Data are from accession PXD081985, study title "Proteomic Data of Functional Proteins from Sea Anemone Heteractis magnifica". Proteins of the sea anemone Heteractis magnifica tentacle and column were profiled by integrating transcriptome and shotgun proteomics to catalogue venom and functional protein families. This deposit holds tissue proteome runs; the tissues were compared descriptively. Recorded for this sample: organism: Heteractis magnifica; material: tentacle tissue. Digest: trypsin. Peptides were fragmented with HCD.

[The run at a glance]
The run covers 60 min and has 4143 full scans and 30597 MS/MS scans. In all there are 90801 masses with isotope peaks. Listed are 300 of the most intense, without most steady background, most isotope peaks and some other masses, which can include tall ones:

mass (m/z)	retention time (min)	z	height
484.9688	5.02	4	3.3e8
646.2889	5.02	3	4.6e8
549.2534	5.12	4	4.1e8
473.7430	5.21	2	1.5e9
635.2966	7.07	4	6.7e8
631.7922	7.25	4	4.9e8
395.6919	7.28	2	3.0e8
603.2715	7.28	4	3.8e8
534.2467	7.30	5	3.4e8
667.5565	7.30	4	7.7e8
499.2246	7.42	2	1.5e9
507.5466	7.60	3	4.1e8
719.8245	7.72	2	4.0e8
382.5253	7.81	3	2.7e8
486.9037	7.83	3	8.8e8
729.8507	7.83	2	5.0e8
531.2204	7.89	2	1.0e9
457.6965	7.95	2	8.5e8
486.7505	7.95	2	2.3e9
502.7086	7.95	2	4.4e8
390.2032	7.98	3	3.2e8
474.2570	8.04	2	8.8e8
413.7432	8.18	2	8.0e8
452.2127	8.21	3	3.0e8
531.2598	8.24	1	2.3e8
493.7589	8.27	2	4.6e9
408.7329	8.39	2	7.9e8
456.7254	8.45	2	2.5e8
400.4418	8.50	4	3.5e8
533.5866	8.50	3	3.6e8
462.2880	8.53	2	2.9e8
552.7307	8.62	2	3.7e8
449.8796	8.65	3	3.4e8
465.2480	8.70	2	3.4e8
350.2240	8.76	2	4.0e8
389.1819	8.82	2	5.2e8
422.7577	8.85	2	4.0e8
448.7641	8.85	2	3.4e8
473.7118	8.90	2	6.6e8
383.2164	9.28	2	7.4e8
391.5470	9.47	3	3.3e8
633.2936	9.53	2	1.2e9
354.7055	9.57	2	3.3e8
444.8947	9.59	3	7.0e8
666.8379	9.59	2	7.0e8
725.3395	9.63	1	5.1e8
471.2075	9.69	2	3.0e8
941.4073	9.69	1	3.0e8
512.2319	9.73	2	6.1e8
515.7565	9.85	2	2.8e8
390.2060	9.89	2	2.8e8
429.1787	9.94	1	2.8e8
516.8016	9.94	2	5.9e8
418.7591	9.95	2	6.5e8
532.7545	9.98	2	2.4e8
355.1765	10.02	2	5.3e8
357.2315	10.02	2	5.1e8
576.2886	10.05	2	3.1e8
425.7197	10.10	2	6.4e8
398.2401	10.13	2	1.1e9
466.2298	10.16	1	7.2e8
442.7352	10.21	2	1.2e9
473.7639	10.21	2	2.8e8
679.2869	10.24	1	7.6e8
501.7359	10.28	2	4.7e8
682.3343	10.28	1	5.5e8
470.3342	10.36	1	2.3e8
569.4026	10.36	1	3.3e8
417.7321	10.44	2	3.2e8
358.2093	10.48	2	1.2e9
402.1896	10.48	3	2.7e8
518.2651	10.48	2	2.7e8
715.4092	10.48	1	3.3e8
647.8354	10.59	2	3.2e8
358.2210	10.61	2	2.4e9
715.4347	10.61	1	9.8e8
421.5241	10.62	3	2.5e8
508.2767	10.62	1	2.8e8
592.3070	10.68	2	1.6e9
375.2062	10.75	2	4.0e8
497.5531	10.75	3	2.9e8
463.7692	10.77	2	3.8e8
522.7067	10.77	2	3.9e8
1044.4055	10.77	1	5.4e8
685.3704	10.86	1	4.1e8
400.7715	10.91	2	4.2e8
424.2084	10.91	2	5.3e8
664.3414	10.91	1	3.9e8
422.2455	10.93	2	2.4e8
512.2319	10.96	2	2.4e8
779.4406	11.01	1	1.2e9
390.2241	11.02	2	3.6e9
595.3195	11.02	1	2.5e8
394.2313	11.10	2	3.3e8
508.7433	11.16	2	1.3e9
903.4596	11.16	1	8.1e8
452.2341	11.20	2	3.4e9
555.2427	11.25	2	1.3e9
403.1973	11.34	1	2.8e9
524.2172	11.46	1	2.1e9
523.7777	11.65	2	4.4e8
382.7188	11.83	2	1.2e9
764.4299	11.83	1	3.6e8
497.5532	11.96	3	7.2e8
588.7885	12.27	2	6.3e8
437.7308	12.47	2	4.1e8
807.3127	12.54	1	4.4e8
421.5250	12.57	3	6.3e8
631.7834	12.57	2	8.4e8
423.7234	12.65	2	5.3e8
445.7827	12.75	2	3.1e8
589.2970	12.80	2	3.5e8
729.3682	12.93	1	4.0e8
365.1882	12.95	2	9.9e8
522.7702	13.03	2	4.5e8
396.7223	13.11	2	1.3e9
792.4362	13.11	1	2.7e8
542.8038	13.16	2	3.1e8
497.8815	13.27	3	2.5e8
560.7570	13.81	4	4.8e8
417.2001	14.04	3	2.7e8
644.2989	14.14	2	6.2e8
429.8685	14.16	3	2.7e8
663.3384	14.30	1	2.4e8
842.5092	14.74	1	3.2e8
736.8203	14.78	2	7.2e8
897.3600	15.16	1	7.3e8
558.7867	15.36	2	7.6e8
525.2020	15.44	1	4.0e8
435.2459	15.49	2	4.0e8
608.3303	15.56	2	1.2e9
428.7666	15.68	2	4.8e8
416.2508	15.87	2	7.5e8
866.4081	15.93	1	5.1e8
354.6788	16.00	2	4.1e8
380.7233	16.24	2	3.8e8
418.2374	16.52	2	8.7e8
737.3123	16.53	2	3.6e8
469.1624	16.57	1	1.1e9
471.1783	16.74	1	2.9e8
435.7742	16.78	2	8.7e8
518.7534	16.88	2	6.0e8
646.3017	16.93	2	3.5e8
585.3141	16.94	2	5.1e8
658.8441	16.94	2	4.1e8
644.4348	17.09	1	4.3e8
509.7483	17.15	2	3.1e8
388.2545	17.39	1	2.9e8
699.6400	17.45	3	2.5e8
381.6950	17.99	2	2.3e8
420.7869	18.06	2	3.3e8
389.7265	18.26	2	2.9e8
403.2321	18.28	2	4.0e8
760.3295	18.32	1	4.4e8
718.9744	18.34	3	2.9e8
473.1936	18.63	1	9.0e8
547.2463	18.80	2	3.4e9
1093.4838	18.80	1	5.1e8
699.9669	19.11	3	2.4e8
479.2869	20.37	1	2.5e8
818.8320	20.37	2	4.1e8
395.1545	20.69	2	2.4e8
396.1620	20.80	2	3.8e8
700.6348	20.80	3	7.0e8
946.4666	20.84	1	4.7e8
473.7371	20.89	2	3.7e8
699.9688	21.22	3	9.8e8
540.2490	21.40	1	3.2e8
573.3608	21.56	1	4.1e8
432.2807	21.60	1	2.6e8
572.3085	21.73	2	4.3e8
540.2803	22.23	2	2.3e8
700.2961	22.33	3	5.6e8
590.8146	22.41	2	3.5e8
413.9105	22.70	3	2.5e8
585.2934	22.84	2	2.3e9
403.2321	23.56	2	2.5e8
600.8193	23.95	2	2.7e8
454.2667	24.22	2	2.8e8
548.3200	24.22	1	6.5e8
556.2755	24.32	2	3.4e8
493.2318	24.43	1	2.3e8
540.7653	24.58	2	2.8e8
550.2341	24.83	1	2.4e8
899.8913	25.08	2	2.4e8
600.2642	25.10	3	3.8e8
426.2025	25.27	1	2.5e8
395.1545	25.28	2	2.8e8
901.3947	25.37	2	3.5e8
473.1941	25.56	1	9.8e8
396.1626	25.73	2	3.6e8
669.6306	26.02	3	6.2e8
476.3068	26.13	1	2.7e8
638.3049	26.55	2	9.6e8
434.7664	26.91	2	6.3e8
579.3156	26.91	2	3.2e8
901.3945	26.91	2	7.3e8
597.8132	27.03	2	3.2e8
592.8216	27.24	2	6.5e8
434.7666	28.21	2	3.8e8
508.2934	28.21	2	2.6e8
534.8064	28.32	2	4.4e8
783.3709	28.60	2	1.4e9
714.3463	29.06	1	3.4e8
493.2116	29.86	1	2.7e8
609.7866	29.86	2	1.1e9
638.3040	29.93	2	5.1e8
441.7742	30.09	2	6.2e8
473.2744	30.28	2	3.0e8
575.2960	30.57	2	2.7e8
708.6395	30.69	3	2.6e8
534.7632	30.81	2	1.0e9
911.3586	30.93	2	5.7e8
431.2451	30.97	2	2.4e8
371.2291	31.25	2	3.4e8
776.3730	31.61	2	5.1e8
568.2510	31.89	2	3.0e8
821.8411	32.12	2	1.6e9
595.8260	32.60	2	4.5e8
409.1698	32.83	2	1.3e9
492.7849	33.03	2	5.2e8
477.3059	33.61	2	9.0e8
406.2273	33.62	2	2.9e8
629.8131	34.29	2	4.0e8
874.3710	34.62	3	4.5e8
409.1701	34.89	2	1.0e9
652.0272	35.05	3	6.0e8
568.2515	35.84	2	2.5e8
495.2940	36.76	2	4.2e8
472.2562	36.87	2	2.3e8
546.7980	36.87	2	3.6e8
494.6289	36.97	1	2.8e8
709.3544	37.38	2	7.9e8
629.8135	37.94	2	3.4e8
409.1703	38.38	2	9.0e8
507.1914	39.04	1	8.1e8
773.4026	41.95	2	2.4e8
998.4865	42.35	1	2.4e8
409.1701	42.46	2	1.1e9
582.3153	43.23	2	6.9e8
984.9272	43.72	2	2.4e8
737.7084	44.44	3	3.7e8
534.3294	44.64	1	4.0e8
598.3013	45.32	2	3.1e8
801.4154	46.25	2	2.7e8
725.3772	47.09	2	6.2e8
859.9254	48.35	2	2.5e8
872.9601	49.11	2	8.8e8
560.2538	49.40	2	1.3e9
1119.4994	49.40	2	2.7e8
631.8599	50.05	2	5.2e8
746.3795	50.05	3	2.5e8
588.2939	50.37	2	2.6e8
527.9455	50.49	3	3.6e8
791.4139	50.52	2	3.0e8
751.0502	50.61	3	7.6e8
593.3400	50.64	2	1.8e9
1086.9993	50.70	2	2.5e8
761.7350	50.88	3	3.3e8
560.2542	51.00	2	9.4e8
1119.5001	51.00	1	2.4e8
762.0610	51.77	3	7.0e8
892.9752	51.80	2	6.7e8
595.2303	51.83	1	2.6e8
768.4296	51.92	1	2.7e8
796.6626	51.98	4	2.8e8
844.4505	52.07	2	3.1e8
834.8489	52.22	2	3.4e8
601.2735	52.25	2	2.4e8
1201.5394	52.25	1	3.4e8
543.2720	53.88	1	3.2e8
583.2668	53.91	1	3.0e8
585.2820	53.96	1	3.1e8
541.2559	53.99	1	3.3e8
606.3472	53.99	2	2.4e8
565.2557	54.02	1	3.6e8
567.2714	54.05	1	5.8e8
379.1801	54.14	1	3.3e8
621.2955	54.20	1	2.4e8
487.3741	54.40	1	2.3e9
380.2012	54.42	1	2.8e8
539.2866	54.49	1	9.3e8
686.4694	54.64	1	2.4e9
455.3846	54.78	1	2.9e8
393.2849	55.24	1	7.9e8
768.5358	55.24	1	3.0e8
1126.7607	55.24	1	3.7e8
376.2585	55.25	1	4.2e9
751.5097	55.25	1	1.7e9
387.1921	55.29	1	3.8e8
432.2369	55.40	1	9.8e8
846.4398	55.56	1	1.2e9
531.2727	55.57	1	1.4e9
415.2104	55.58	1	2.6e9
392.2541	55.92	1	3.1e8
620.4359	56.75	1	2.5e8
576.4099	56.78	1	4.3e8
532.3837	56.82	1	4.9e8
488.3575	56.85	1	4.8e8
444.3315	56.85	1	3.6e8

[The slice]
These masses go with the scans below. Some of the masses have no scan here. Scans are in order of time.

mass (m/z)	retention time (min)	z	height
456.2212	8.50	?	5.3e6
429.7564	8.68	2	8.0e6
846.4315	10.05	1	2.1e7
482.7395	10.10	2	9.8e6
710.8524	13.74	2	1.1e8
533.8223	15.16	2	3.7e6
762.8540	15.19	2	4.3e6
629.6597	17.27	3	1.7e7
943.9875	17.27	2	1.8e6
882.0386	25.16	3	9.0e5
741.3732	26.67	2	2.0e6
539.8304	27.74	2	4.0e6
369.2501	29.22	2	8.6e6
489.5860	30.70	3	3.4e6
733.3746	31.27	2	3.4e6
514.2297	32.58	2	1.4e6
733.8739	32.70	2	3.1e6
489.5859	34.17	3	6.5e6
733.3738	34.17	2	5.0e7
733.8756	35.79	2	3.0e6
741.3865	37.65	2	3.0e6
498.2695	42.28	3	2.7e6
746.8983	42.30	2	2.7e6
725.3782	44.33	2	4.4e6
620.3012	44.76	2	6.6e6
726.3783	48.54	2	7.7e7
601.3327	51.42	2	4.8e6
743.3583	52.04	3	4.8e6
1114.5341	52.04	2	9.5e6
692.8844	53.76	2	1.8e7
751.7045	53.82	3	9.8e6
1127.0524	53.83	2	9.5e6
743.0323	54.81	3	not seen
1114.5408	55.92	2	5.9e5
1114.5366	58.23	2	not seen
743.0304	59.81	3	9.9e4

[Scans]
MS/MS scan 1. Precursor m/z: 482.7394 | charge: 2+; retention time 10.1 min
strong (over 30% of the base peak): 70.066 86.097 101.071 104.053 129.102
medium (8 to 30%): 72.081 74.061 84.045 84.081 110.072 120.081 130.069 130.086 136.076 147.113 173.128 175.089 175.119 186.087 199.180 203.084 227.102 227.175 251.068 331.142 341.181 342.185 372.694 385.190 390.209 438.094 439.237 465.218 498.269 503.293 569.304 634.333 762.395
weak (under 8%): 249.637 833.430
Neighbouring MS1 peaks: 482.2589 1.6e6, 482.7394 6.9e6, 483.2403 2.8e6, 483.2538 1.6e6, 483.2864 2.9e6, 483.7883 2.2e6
Sequence: MAQMLSQR
Confidence: 0.99
Runners-up: none
Marked peaks: 175.119 is y1; 390.209 is y3; 503.293 is y4; 634.333 is y5; 762.395 is y6; 833.430 is y7; 203.084 is b2; 331.142 is b3; 372.694 is y6-H2O²⁺; 175.089 is a2; 84.045 is immonium Q-NH3; 86.097 is immonium L/I; 101.071 is immonium Q; 104.053 is immonium M

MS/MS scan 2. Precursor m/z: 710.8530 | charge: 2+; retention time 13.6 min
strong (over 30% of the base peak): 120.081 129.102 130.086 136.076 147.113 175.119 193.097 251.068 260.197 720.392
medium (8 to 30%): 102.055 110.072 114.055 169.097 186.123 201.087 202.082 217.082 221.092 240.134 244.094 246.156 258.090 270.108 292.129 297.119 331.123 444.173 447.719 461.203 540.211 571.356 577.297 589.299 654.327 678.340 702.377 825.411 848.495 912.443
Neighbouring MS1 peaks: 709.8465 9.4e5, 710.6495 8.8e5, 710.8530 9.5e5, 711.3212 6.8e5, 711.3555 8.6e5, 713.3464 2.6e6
Sequence: (ac)-ASNEEKPAYELK
Confidence: 0.99
Runners-up: none
Marked peaks: 147.113 is y1; 260.197 is y2; 720.392 is y6; 848.495 is y7; 654.327 is y11²⁺; 114.055 is b1; 201.087 is b2; 444.173 is b4; 129.102 is y1-H2O; 130.086 is y1-NH3; 702.377 is y6-H2O; 297.119 is b3-H2O; 331.123 is internal SNE; 461.203 is internal PAYE; 102.055 is immonium E; 136.076 is immonium Y

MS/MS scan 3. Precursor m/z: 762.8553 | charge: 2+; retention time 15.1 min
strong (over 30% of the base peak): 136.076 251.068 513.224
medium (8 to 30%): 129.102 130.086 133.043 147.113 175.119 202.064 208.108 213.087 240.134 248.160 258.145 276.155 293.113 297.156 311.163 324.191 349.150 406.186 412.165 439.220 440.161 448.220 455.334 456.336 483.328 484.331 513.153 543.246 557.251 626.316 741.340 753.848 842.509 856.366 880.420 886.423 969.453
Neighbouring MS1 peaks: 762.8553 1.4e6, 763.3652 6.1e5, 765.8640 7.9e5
Sequence: QPAC(cam)VIDN(deam)GTGYTK
Confidence: 0.98
Runners-up: none
Marked peaks: 147.113 is y1; 248.160 is y2; 626.316 is y6; 741.340 is y7; 856.366 is y8; 969.453 is y9; 297.156 is b3; 129.102 is y1-H2O; 130.086 is y1-NH3; 208.108 is b2-H2O; 440.161 is b4-NH3; 753.848 is precursor-H2O²⁺; 133.043 is immonium C(cam); 136.076 is immonium Y

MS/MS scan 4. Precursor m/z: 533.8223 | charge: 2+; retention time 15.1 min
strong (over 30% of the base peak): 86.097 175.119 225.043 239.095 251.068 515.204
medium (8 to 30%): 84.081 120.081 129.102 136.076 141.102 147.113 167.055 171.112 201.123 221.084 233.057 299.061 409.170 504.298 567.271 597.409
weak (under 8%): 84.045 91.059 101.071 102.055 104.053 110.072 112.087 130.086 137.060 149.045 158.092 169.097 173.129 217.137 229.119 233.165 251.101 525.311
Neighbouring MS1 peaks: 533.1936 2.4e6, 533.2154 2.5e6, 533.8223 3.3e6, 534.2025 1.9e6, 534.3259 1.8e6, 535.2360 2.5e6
Sequence: none found

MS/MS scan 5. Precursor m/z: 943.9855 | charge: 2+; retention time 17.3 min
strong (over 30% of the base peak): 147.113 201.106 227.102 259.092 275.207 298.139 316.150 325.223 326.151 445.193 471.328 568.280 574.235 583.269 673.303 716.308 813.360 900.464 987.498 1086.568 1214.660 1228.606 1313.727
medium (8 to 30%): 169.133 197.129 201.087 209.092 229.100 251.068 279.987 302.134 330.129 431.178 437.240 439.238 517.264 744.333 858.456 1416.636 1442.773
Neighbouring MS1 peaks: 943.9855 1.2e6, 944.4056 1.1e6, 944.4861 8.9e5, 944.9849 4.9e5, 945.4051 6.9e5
Sequence: (ac)-TTAEEVKVEEEEPVKK
Confidence: 0.99
Runners-up: none
Marked peaks: 147.113 is y1; 275.207 is y2; 471.328 is y4; 858.456 is y7; 987.498 is y8; 1086.568 is y9; 1214.660 is y10; 1313.727 is y11; 1442.773 is y12; 316.150 is b3; 445.193 is b4; 574.235 is b5; 673.303 is b6; 900.464 is b8; 1416.636 is b12; 227.102 is b2-H2O; 298.139 is b3-H2O; 169.133 is internal PV-CO; 197.129 is internal PV; 201.087 is internal AE; 259.092 is internal EE; 302.134 is internal TAE; 325.223 is internal PVK; 330.129 is internal AEE; 431.178 is internal TAEE

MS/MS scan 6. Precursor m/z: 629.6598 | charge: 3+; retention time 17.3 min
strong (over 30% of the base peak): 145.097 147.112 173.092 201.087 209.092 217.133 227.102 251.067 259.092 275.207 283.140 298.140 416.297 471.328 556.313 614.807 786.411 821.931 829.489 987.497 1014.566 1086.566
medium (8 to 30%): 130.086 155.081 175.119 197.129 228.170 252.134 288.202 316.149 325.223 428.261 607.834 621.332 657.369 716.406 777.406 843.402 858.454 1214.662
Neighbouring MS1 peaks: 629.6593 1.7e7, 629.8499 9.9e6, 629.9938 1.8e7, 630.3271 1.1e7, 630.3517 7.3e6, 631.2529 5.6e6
Same neutral mass as scan 5, at another charge and at about the same time. Recurring here: that scan's b3, y1, y2, y4, y7, y8, y9 and y10.
Sequence: (ac)-TTAEEVKVEEEEPVKK
Confidence: 0.99
Runners-up: none
Marked peaks: 147.112 is y1; 275.207 is y2; 471.328 is y4; 858.454 is y7; 987.497 is y8; 1086.566 is y9; 1214.662 is y10; 607.834 is y10²⁺; 657.369 is y11²⁺; 786.411 is y13²⁺; 821.931 is y14²⁺; 316.149 is b3; 130.086 is y1-NH3; 777.406 is y13-H2O²⁺; 227.102 is b2-H2O; 298.140 is b3-H2O; 145.097 is internal TA-CO; 155.081 is internal TA-H2O; 173.092 is internal TA; 197.129 is internal PV; 201.087 is internal AE; 228.170 is internal VK; 259.092 is internal EE; 325.223 is internal PVK

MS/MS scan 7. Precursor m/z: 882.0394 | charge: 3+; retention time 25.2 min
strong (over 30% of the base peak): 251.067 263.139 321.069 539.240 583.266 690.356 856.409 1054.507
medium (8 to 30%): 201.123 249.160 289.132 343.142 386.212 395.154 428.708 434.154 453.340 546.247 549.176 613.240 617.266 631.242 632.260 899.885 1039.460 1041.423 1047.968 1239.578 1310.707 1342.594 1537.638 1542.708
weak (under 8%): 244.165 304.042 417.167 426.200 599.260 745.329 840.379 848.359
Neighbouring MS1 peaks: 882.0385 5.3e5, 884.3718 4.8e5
Sequence: C(cam)C(cam)LDPTGC(cam)FSVC(cam)RDPPNDC(cam)KGK isolated at M+1
Confidence: 0.60
Runners-up: none
Marked peaks: 840.379 is y14²⁺; 1047.968 is y18²⁺; 321.069 is b2; 434.154 is b3; 549.176 is b4; 1039.460 is y18-NH3²⁺

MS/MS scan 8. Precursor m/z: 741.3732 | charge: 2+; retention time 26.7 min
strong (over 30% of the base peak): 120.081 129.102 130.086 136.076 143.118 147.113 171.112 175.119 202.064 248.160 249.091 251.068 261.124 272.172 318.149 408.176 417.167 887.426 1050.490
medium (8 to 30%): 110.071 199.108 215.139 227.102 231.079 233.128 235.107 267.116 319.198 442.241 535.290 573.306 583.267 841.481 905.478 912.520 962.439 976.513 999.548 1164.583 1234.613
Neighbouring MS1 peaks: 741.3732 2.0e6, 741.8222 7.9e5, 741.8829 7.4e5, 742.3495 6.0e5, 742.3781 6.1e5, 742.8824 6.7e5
Sequence: GIM(ox)TSAGEAM(ox)LQIK
Confidence: 0.70
Runners-up: none
Marked peaks: 147.113 is y1; 905.478 is y8; 976.513 is y9; 1164.583 is y11; 171.112 is b2; 318.149 is b3; 129.102 is y1-H2O; 130.086 is y1-NH3; 841.481 is y8-CH4SO; 912.520 is y9-CH4SO; 999.548 is y10-CH4SO; 143.118 is a2

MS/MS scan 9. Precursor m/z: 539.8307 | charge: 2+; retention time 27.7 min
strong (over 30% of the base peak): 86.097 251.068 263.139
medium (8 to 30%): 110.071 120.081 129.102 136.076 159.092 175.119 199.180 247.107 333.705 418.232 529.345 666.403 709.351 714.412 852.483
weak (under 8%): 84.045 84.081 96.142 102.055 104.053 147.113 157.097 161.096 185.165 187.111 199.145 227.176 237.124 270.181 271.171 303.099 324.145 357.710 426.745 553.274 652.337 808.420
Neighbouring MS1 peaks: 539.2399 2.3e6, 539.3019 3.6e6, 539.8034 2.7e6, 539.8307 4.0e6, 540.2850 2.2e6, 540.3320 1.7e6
Sequence: LLWHQIIR
Confidence: 0.65
Runners-up: none
Marked peaks: 175.119 is y1; 529.345 is y4; 666.403 is y5; 333.705 is y5²⁺; 852.483 is y6; 426.745 is y6²⁺; 227.176 is b2; 418.232 is y6-NH3²⁺; 199.180 is a2; 324.145 is internal WH; 84.045 is immonium Q-NH3; 86.097 is immonium L/I; 110.071 is immonium H; 159.092 is immonium W

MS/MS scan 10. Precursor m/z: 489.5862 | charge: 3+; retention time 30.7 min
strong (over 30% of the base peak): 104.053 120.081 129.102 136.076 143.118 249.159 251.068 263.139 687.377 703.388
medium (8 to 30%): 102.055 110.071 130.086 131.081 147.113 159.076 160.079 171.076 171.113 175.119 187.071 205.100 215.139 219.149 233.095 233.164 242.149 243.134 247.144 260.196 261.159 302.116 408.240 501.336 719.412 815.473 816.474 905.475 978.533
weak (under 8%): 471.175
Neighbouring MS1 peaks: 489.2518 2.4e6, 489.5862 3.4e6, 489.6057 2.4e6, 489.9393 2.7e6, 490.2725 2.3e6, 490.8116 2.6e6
Sequence: GIMTSAGEAM(ox)LQIK isolated at M+1
Confidence: 0.90
Runners-up: none
Marked peaks: 147.113 is y1; 260.196 is y2; 501.336 is y4; 719.412 is y6; 905.475 is y8; 171.113 is b2; 129.102 is y1-H2O; 130.086 is y1-NH3; 143.118 is a2; 102.055 is immonium E; 104.053 is immonium M

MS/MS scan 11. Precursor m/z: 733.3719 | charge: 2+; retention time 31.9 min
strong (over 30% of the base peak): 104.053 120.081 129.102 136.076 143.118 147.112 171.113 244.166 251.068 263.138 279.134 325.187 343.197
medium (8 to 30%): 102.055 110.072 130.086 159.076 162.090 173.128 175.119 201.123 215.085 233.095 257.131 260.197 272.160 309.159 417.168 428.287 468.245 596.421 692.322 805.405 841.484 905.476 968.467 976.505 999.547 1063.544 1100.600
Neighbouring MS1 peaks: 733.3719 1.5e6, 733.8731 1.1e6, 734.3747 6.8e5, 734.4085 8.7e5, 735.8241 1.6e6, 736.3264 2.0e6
Sequence: GIMTSAGEAM(ox)LQIK
Confidence: 0.85
Runners-up: none
Marked peaks: 147.112 is y1; 260.197 is y2; 905.476 is y8; 976.505 is y9; 1063.544 is y10; 171.113 is b2; 129.102 is y1-H2O; 130.086 is y1-NH3; 999.547 is y10-CH4SO; 1100.600 is y11-CH4SO; 143.118 is a2; 102.055 is immonium E; 104.053 is immonium M

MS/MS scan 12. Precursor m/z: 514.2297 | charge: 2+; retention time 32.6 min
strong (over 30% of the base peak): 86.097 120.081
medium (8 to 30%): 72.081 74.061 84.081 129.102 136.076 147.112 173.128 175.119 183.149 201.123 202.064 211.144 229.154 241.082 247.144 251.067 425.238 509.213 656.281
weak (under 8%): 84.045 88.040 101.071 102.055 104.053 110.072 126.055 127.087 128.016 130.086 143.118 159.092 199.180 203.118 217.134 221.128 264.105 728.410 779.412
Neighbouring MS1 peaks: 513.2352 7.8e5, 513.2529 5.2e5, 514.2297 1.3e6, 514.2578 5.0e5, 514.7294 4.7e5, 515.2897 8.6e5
Sequence: (ac)-TDLFSC(cam)SR
Confidence: 0.90
Runners-up: none
Marked peaks: 175.119 is y1; 509.213 is y4; 656.281 is y5; 241.082 is b2-H2O; 74.061 is immonium T; 86.097 is immonium L/I; 88.040 is immonium D; 120.081 is immonium F

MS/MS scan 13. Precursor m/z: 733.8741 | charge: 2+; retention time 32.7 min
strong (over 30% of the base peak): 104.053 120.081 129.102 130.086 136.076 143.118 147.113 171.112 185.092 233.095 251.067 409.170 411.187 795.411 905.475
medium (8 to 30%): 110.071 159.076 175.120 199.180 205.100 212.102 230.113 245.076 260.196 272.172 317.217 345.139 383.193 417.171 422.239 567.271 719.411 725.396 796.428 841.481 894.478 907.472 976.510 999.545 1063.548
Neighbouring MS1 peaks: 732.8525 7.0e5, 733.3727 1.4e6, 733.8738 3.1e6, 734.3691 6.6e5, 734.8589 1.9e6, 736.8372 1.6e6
Sequence: GIMTSAGEAM(ox)LQIK isolated at M+1
Confidence: 0.99
Runners-up: none
Marked peaks: 147.113 is y1; 260.196 is y2; 719.411 is y6; 905.475 is y8; 976.510 is y9; 1063.548 is y10; 171.112 is b2; 129.102 is y1-H2O; 130.086 is y1-NH3; 841.481 is y8-CH4SO; 999.545 is y10-CH4SO; 143.118 is a2; 345.139 is internal SAGE; 104.053 is immonium M

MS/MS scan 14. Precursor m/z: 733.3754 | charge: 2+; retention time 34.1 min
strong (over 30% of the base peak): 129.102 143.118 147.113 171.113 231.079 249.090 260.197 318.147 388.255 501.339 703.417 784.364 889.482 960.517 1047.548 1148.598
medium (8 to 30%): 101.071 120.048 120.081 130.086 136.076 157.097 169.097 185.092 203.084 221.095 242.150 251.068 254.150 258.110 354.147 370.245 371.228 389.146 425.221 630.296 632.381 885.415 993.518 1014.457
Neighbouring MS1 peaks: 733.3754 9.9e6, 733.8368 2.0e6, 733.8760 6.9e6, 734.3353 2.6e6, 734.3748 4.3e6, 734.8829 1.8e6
The same precursor as scan 11, but 2 min later. A modification may sit on another residue here, which would move the fragments between the two sites. The peaks in common include that scan's b2, y1 and y2.
Sequence: GIM(ox)TSAGEAMLQIK
Confidence: 0.99
Runners-up: none
Marked peaks: 147.113 is y1; 260.197 is y2; 388.255 is y3; 501.339 is y4; 632.381 is y5; 703.417 is y6; 889.482 is y8; 960.517 is y9; 1047.548 is y10; 1148.598 is y11; 171.113 is b2; 318.147 is b3; 129.102 is y1-H2O; 130.086 is y1-NH3; 370.245 is y3-H2O; 371.228 is y3-NH3; 254.150 is b3-CH4SO; 143.118 is a2; 203.084 is internal AM; 221.095 is internal M(ox)T-CO; 231.079 is internal M(ox)T-H2O; 242.150 is internal LQ; 249.090 is internal M(ox)T; 258.110 is internal AGE; 389.146 is internal GEAM; 101.071 is immonium Q

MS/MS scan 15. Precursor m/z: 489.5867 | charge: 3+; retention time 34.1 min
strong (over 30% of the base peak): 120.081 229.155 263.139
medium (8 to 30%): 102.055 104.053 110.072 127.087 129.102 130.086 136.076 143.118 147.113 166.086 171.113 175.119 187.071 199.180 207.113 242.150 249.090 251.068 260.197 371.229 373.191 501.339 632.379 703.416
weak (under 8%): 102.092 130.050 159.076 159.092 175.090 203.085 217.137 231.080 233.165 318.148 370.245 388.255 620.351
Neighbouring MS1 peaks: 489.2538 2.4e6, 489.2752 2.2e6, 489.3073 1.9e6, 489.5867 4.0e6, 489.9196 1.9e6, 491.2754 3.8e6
Sequence: GIM(ox)TSAGEAMLQIK isolated at M+1
Confidence: 0.99
Runners-up: none
Marked peaks: 147.113 is y1; 260.197 is y2; 388.255 is y3; 501.339 is y4; 632.379 is y5; 703.416 is y6; 171.113 is b2; 318.148 is b3; 129.102 is y1-H2O; 130.086 is y1-NH3; 370.245 is y3-H2O; 371.229 is y3-NH3; 143.118 is a2; 373.191 is internal MLQ; 102.055 is immonium E; 104.053 is immonium M

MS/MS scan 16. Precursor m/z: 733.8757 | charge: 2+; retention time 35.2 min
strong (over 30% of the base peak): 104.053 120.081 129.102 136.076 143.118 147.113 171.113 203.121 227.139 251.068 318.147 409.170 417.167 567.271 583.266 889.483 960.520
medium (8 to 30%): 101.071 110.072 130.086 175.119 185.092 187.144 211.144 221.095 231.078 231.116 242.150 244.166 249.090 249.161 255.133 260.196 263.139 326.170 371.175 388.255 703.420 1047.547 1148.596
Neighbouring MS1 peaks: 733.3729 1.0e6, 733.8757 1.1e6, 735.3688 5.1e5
Sequence: GIM(ox)TSAGEAMLQIK isolated at M+1
Confidence: 0.99
Runners-up: none
Marked peaks: 147.113 is y1; 260.196 is y2; 388.255 is y3; 703.420 is y6; 889.483 is y8; 960.520 is y9; 1047.547 is y10; 1148.596 is y11; 171.113 is b2; 318.147 is b3; 129.102 is y1-H2O; 130.086 is y1-NH3; 143.118 is a2; 101.071 is immonium Q; 104.053 is immonium M

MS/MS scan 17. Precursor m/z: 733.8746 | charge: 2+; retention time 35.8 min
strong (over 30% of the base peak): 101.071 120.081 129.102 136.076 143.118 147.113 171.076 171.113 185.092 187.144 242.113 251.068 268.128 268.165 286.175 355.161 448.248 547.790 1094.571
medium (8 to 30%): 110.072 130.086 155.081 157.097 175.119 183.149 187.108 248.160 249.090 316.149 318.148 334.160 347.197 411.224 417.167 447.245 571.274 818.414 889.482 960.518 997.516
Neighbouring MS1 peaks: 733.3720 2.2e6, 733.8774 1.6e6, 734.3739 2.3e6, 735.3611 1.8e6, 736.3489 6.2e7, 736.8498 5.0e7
Sequence: GIM(ox)TSAGEAMLQIK isolated at M+1
Confidence: 0.85
Runners-up: none
Marked peaks: 147.113 is y1; 889.482 is y8; 960.518 is y9; 171.113 is b2; 318.148 is b3; 129.102 is y1-H2O; 130.086 is y1-NH3; 143.118 is a2; 101.071 is immonium Q

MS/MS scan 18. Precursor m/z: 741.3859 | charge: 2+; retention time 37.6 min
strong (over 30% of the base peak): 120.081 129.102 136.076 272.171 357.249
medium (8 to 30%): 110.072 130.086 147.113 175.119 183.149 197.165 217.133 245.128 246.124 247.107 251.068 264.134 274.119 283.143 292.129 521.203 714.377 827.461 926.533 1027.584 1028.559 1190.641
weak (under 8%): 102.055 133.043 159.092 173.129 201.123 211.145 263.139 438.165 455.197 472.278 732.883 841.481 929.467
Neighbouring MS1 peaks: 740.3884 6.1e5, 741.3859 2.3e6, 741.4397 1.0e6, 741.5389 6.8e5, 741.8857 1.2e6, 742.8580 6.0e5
Sequence: QYYTVLNQDPLK
Confidence: 0.99
Runners-up: none
Marked peaks: 147.113 is y1; 357.249 is y3; 472.278 is y4; 714.377 is y6; 827.461 is y7; 926.533 is y8; 1027.584 is y9; 1190.641 is y10; 292.129 is b2; 455.197 is b3; 129.102 is y1-H2O; 130.086 is y1-NH3; 274.119 is b2-H2O; 438.165 is b3-NH3; 264.134 is a2; 173.129 is internal TV-CO; 183.149 is internal PL-CO; 201.123 is internal TV; 211.145 is internal PL; 136.076 is immonium Y

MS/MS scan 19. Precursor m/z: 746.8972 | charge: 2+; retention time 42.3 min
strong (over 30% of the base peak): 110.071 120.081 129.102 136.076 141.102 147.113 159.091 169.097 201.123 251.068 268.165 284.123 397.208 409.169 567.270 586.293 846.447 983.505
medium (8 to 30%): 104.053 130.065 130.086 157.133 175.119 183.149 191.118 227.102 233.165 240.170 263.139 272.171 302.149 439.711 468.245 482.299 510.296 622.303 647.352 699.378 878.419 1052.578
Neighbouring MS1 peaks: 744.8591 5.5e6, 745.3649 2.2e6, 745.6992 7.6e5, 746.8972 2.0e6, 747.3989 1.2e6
Sequence: (+26)-IQELHFLPEQGR
Confidence: 0.90
Runners-up: none
Marked peaks: 175.119 is y1; 586.293 is y5; 699.378 is y6; 846.447 is y7; 983.505 is y8; 268.165 is b2; 397.208 is b3; 510.296 is b4; 647.352 is b5; 240.170 is a2; 482.299 is a4; 468.245 is internal LPEQ; 110.071 is immonium H; 120.081 is immonium F

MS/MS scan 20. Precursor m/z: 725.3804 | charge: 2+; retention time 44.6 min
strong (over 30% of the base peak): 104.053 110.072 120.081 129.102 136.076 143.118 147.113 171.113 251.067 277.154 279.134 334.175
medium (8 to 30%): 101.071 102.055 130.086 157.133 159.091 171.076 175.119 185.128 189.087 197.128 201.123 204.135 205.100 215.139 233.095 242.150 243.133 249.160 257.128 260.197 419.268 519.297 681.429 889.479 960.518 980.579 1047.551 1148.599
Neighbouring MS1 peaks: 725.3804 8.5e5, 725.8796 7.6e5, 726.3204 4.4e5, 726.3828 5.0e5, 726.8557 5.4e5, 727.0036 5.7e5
Against scan 11, this peptide measures about 15.98 Da lighter. Shared peaks include that scan's b2, y1 and y2. Shifted by that mass: that scan's y8 to 889.479, y9 to 960.518, y10 to 1047.551.
Sequence: GIMTSAGEAMLQIK
Confidence: 0.90
Runners-up: none
Marked peaks: 147.113 is y1; 260.197 is y2; 889.479 is y8; 960.518 is y9; 1047.551 is y10; 1148.599 is y11; 171.113 is b2; 129.102 is y1-H2O; 130.086 is y1-NH3; 143.118 is a2; 101.071 is immonium Q; 102.055 is immonium E; 104.053 is immonium M

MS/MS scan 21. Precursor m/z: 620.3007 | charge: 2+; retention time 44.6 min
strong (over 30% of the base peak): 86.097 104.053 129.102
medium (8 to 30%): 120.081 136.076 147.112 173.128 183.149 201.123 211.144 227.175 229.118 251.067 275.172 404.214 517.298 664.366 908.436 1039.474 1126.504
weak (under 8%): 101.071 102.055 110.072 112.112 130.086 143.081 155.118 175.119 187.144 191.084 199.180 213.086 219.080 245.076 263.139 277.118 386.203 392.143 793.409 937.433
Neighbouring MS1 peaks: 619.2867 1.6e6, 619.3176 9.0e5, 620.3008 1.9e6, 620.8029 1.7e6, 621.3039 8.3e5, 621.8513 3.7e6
Sequence: LSMDEFIEGAK
Confidence: 0.99
Runners-up: none
Marked peaks: 147.112 is y1; 275.172 is y3; 404.214 is y4; 517.298 is y5; 664.366 is y6; 793.409 is y7; 908.436 is y8; 1039.474 is y9; 1126.504 is y10; 201.123 is b2; 129.102 is y1-H2O; 130.086 is y1-NH3; 386.203 is y4-H2O; 173.128 is a2; 191.084 is internal SM-CO; 219.080 is internal SM; 245.076 is internal DE; 277.118 is internal EF; 392.143 is internal DEF; 86.097 is immonium L/I; 102.055 is immonium E; 104.053 is immonium M; 120.081 is immonium F

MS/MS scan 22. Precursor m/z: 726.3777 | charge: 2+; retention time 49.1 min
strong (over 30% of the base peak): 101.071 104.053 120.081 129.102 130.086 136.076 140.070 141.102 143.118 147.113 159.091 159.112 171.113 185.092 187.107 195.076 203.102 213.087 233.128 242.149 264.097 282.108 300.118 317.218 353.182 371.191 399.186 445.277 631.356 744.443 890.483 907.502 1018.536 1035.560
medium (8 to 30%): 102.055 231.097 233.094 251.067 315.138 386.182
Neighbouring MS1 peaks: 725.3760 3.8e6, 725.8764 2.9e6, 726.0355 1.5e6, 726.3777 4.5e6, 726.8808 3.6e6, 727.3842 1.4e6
Sequence: GIMTSAGEAMLQIK isolated at M+2
Confidence: 0.30
Runners-up: none
Marked peaks: 147.113 is y1; 171.113 is b2; 129.102 is y1-H2O; 130.086 is y1-NH3; 143.118 is a2; 101.071 is immonium Q; 102.055 is immonium E; 104.053 is immonium M

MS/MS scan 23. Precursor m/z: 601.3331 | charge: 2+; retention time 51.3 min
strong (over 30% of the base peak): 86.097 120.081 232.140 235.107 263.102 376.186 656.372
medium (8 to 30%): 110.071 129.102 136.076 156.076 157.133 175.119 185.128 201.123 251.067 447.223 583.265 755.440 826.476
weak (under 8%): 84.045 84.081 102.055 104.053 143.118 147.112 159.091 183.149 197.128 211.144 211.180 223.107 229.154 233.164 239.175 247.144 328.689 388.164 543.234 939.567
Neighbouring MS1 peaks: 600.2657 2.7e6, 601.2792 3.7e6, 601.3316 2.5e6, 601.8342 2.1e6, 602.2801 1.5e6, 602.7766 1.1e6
Sequence: DFIAVPLVDGR
Confidence: 0.99
Runners-up: none
Marked peaks: 175.119 is y1; 232.140 is y2; 656.372 is y6; 328.689 is y6²⁺; 755.440 is y7; 826.476 is y8; 939.567 is y9; 263.102 is b2; 376.186 is b3; 447.223 is b4; 235.107 is a2; 157.133 is internal IA-CO; 183.149 is internal PL-CO; 185.128 is internal IA; 197.128 is internal VP; 211.144 is internal PL; 86.097 is immonium L/I; 120.081 is immonium F

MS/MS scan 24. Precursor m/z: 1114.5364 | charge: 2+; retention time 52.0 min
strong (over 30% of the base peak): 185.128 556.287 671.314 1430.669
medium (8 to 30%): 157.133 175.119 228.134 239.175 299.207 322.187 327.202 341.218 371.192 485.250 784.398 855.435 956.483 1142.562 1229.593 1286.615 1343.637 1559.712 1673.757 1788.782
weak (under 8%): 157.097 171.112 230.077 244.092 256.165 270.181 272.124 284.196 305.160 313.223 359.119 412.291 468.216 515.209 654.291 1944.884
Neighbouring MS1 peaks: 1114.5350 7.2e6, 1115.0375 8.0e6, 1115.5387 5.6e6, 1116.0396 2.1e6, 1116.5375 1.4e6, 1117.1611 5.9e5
Sequence: IAVGVDNESGGSWTALN(deam)AYFR
Confidence: 0.99
Runners-up: none
Marked peaks: 175.119 is y1; 322.187 is y2; 485.250 is y3; 556.287 is y4; 671.314 is y5; 784.398 is y6; 855.435 is y7; 956.483 is y8; 1142.562 is y9; 1229.593 is y10; 1286.615 is y11; 1343.637 is y12; 1430.669 is y13; 1559.712 is y14; 1673.757 is y15; 1788.782 is y16; 1944.884 is y18; 185.128 is b2; 284.196 is b3; 341.218 is b4; 305.160 is y2-NH3; 654.291 is y5-NH3; 157.133 is a2; 313.223 is a4; 157.097 is internal VG; 171.112 is internal AV; 228.134 is internal AVG; 230.077 is internal DN; 244.092 is internal NE; 256.165 is internal VGV; 272.124 is internal GVD; 327.202 is internal AVGV; 359.119 is internal DNE; 371.192 is internal VGVD

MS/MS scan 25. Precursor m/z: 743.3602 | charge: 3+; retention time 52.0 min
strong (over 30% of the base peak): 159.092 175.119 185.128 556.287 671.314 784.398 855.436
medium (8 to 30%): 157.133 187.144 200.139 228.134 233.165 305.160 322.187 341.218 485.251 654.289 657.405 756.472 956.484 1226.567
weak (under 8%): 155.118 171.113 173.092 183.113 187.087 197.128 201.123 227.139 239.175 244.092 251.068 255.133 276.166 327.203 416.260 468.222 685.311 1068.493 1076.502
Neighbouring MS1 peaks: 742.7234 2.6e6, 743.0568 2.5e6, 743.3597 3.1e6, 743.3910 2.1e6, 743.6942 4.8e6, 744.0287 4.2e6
Same neutral mass as scan 24, at another charge and at about the same time. Recurring here: scan 24's y1, y2, y3, y4, y5, y6, y7 and y8.
Sequence: IAVGVDNESGGSWTALN(deam)AYFR
Confidence: 0.99
Runners-up: none
Marked peaks: 175.119 is y1; 322.187 is y2; 485.251 is y3; 556.287 is y4; 671.314 is y5; 784.398 is y6; 855.436 is y7; 956.484 is y8; 185.128 is b2; 341.218 is b4; 305.160 is y2-NH3; 468.222 is y3-NH3; 654.289 is y5-NH3; 1068.493 is b12-H2O; 157.133 is a2; 171.113 is internal AV; 173.092 is internal TA; 228.134 is internal AVG; 244.092 is internal NE; 327.203 is internal AVGV; 159.092 is immonium W

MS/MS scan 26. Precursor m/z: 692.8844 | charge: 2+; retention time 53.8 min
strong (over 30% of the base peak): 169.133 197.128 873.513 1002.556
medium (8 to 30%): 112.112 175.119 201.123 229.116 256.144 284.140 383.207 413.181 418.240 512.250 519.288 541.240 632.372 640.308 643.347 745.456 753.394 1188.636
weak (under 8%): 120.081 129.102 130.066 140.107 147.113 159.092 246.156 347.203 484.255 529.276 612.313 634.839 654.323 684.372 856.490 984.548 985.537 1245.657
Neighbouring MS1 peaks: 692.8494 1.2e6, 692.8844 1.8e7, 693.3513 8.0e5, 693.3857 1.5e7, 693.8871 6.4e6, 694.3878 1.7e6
Sequence: (+26)-IGWEQLLTATAR
Confidence: 0.90
Runners-up: none
Marked peaks: 175.119 is y1; 246.156 is y2; 347.203 is y3; 418.240 is y4; 519.288 is y5; 632.372 is y6; 745.456 is y7; 873.513 is y8; 1002.556 is y9; 1188.636 is y10; 1245.657 is y11; 140.107 is b1; 197.128 is b2; 383.207 is b3; 512.250 is b4; 640.308 is b5; 753.394 is b6; 856.490 is y8-NH3; 984.548 is y9-H2O; 985.537 is y9-NH3; 112.112 is a1; 169.133 is a2; 484.255 is a4; 612.313 is a5; 684.372 is precursor-NH3²⁺; 159.092 is immonium W

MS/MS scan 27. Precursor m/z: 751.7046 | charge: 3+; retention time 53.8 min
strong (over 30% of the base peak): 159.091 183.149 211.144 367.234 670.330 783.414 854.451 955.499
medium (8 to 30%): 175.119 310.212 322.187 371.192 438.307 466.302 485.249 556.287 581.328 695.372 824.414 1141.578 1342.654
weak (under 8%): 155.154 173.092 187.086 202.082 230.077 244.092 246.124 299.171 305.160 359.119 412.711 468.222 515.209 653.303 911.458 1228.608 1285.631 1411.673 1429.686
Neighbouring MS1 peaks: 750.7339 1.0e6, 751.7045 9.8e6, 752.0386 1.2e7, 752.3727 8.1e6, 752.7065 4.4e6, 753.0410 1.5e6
Against scan 25, the neutral mass is about 25.03 Da heavier. Recurring here: scan 25's y1, y2, y3 and y4.
Sequence: (+26)-IAVGVDNESGGSWTALNAYFR
Confidence: 0.90
Runners-up: none
Marked peaks: 175.119 is y1; 322.187 is y2; 485.249 is y3; 556.287 is y4; 670.330 is y5; 783.414 is y6; 854.451 is y7; 955.499 is y8; 1141.578 is y9; 1228.608 is y10; 1285.631 is y11; 1342.654 is y12; 1429.686 is y13; 211.144 is b2; 310.212 is b3; 367.234 is b4; 466.302 is b5; 581.328 is b6; 695.372 is b7; 824.414 is b8; 305.160 is y2-NH3; 468.222 is y3-NH3; 653.303 is y5-NH3; 1411.673 is y13-H2O; 183.149 is a2; 438.307 is a5; 173.092 is internal TA; 202.082 is internal SGG; 230.077 is internal DN; 244.092 is internal NE; 299.171 is internal ALN; 359.119 is internal DNE; 371.192 is internal VGVD; 159.091 is immonium W

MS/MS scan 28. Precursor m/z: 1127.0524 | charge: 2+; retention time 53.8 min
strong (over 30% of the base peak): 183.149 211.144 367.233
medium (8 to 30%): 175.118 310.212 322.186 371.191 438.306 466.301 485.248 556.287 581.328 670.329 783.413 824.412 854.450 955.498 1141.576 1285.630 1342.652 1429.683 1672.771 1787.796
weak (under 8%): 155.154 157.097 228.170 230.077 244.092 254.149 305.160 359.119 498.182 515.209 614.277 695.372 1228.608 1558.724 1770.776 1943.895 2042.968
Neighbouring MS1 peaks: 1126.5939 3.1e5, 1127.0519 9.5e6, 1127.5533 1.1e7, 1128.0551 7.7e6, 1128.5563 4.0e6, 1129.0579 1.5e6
The same neutral mass as scan 27, at another charge and at about the same time. Shared peaks include scan 27's y6, y7, y8, y9, y10, y11, y12 and y13.
Sequence: (+26)-IAVGVDNESGGSWTALNAYFR
Confidence: 0.85
Runners-up: none
Marked peaks: 175.118 is y1; 322.186 is y2; 485.248 is y3; 556.287 is y4; 670.329 is y5; 783.413 is y6; 854.450 is y7; 955.498 is y8; 1141.576 is y9; 1228.608 is y10; 1285.630 is y11; 1342.652 is y12; 1429.683 is y13; 1558.724 is y14; 1672.771 is y15; 1787.796 is y16; 1943.895 is y18; 2042.968 is y19; 211.144 is b2; 310.212 is b3; 367.233 is b4; 466.301 is b5; 581.328 is b6; 695.372 is b7; 824.412 is b8; 305.160 is y2-NH3; 1770.776 is y16-NH3; 183.149 is a2; 438.306 is a5; 157.097 is internal VG; 230.077 is internal DN; 244.092 is internal NE; 359.119 is internal DNE; 371.191 is internal VGVD

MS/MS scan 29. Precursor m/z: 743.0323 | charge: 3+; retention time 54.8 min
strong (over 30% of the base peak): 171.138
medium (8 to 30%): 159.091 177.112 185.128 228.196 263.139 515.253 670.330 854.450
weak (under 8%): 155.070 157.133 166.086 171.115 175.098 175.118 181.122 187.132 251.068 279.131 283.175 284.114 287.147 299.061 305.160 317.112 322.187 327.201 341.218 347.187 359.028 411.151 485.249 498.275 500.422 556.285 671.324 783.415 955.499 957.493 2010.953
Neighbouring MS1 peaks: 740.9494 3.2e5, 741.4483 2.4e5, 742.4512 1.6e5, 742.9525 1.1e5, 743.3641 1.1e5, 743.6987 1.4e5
Against scan 24, the neutral mass is about 0.98 Da lighter. Recurring here: that scan's b2, b4, y1, y2, y3 and y4. Moved by the same mass: that scan's y5 to 670.330, y6 to 783.415, y7 to 854.450, y8 to 955.499.
Sequence: IAVGVDNESGGSWTALNAYFR
Confidence: 0.99
Runners-up: none
Marked peaks: 175.118 is y1; 322.187 is y2; 485.249 is y3; 556.285 is y4; 670.330 is y5; 783.415 is y6; 854.450 is y7; 955.499 is y8; 185.128 is b2; 341.218 is b4; 305.160 is y2-NH3; 157.133 is a2; 327.201 is internal AVGV; 159.091 is immonium W

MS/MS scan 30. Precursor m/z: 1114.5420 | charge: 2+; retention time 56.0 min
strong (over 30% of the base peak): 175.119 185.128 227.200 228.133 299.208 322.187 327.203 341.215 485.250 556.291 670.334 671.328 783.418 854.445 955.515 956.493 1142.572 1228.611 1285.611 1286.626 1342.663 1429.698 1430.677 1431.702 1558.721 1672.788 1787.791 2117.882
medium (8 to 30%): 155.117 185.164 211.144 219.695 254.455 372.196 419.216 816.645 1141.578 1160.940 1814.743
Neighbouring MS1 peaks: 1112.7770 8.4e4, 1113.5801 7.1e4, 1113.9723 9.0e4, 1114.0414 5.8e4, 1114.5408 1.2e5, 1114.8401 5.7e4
Sequence: IAVGVDNESGGSWTALNAYFR isolated at M+1
Confidence: 0.99
Runners-up: none
Marked peaks: 175.119 is y1; 322.187 is y2; 485.250 is y3; 556.291 is y4; 670.334 is y5; 783.418 is y6; 854.445 is y7; 955.515 is y8; 1141.578 is y9; 1228.611 is y10; 1285.611 is y11; 1342.663 is y12; 1429.698 is y13; 1558.721 is y14; 1672.788 is y15; 1787.791 is y16; 185.128 is b2; 341.215 is b4; 228.133 is internal LN; 327.203 is internal AVGV; 1142.572 is y9+i

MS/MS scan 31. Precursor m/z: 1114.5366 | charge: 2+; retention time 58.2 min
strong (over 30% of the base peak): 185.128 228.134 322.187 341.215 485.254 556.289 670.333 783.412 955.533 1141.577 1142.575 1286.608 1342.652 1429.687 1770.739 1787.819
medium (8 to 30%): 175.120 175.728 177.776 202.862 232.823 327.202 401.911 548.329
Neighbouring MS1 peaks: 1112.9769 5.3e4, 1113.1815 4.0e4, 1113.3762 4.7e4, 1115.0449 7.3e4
Sequence: IAVGVDNESGGSWTALNAYFR isolated at M+1
Confidence: 0.45
Runners-up: IAVGVDN(deam)ESGGSWTALNAYFR [0.40]
Marked peaks, assuming the first: 175.120 is y1; 322.187 is y2; 485.254 is y3; 556.289 is y4; 670.333 is y5; 783.412 is y6; 1141.577 is y9; 1342.652 is y12; 1429.687 is y13; 1787.819 is y16; 185.128 is b2; 341.215 is b4; 228.134 is internal LN; 327.202 is internal AVGV; 1142.575 is y9+i

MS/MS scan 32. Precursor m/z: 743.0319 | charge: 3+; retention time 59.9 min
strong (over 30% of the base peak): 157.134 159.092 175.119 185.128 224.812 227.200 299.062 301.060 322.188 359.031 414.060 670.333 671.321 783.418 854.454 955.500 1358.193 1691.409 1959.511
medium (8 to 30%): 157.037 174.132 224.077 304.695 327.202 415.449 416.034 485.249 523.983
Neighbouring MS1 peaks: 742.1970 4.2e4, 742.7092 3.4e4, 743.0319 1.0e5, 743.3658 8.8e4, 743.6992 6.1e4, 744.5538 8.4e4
Same precursor as scan 29, but 5 min later. Recurring here: that scan's b2, y1, y2, y3, y5, y6, y7 and y8.
Sequence: IAVGVDNESGGSWTALNAYFR
Confidence: 0.90
Runners-up: none
Marked peaks: 175.119 is y1; 322.188 is y2; 485.249 is y3; 670.333 is y5; 783.418 is y6; 854.454 is y7; 955.500 is y8; 185.128 is b2; 157.134 is a2; 327.202 is internal AVGV; 159.092 is immonium W

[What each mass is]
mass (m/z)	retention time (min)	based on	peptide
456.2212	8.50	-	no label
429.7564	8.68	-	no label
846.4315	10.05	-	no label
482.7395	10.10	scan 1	MAQMLSQR
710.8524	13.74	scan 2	(ac)-ASNEEKPAYELK
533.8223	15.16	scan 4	no label
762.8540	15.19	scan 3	QPAC(cam)VIDN(deam)GTGYTK
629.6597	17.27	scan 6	(ac)-TTAEEVKVEEEEPVKK
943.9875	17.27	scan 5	(ac)-TTAEEVKVEEEEPVKK
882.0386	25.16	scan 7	C(cam)C(cam)LDPTGC(cam)FSVC(cam)RDPPNDC(cam)KGK isolated at M+1 (uncertain)
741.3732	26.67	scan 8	GIM(ox)TSAGEAM(ox)LQIK (uncertain)
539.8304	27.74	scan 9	LLWHQIIR (uncertain)
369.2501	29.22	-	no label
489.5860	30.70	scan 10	GIMTSAGEAM(ox)LQIK isolated at M+1
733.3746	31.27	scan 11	GIMTSAGEAM(ox)LQIK
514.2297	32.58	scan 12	(ac)-TDLFSC(cam)SR
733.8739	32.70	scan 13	GIMTSAGEAM(ox)LQIK isolated at M+1
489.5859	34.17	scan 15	GIM(ox)TSAGEAMLQIK isolated at M+1
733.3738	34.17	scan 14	GIM(ox)TSAGEAMLQIK
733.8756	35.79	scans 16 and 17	GIM(ox)TSAGEAMLQIK isolated at M+1
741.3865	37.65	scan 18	QYYTVLNQDPLK
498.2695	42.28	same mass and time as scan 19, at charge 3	(+26)-IQELHFLPEQGR
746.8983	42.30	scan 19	(+26)-IQELHFLPEQGR
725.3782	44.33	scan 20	GIMTSAGEAMLQIK
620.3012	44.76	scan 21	LSMDEFIEGAK
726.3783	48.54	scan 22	GIMTSAGEAMLQIK isolated at M+2 (only a guess)
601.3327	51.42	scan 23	DFIAVPLVDGR
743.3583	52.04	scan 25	IAVGVDNESGGSWTALN(deam)AYFR
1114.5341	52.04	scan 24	IAVGVDNESGGSWTALN(deam)AYFR
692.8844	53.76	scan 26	(+26)-IGWEQLLTATAR
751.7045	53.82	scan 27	(+26)-IAVGVDNESGGSWTALNAYFR
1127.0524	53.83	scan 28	(+26)-IAVGVDNESGGSWTALNAYFR
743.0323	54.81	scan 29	IAVGVDNESGGSWTALNAYFR
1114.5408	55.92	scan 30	IAVGVDNESGGSWTALNAYFR isolated at M+1
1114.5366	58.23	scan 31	IAVGVDNESGGSWTALNAYFR isolated at M+1 (uncertain)
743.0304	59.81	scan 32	IAVGVDNESGGSWTALNAYFR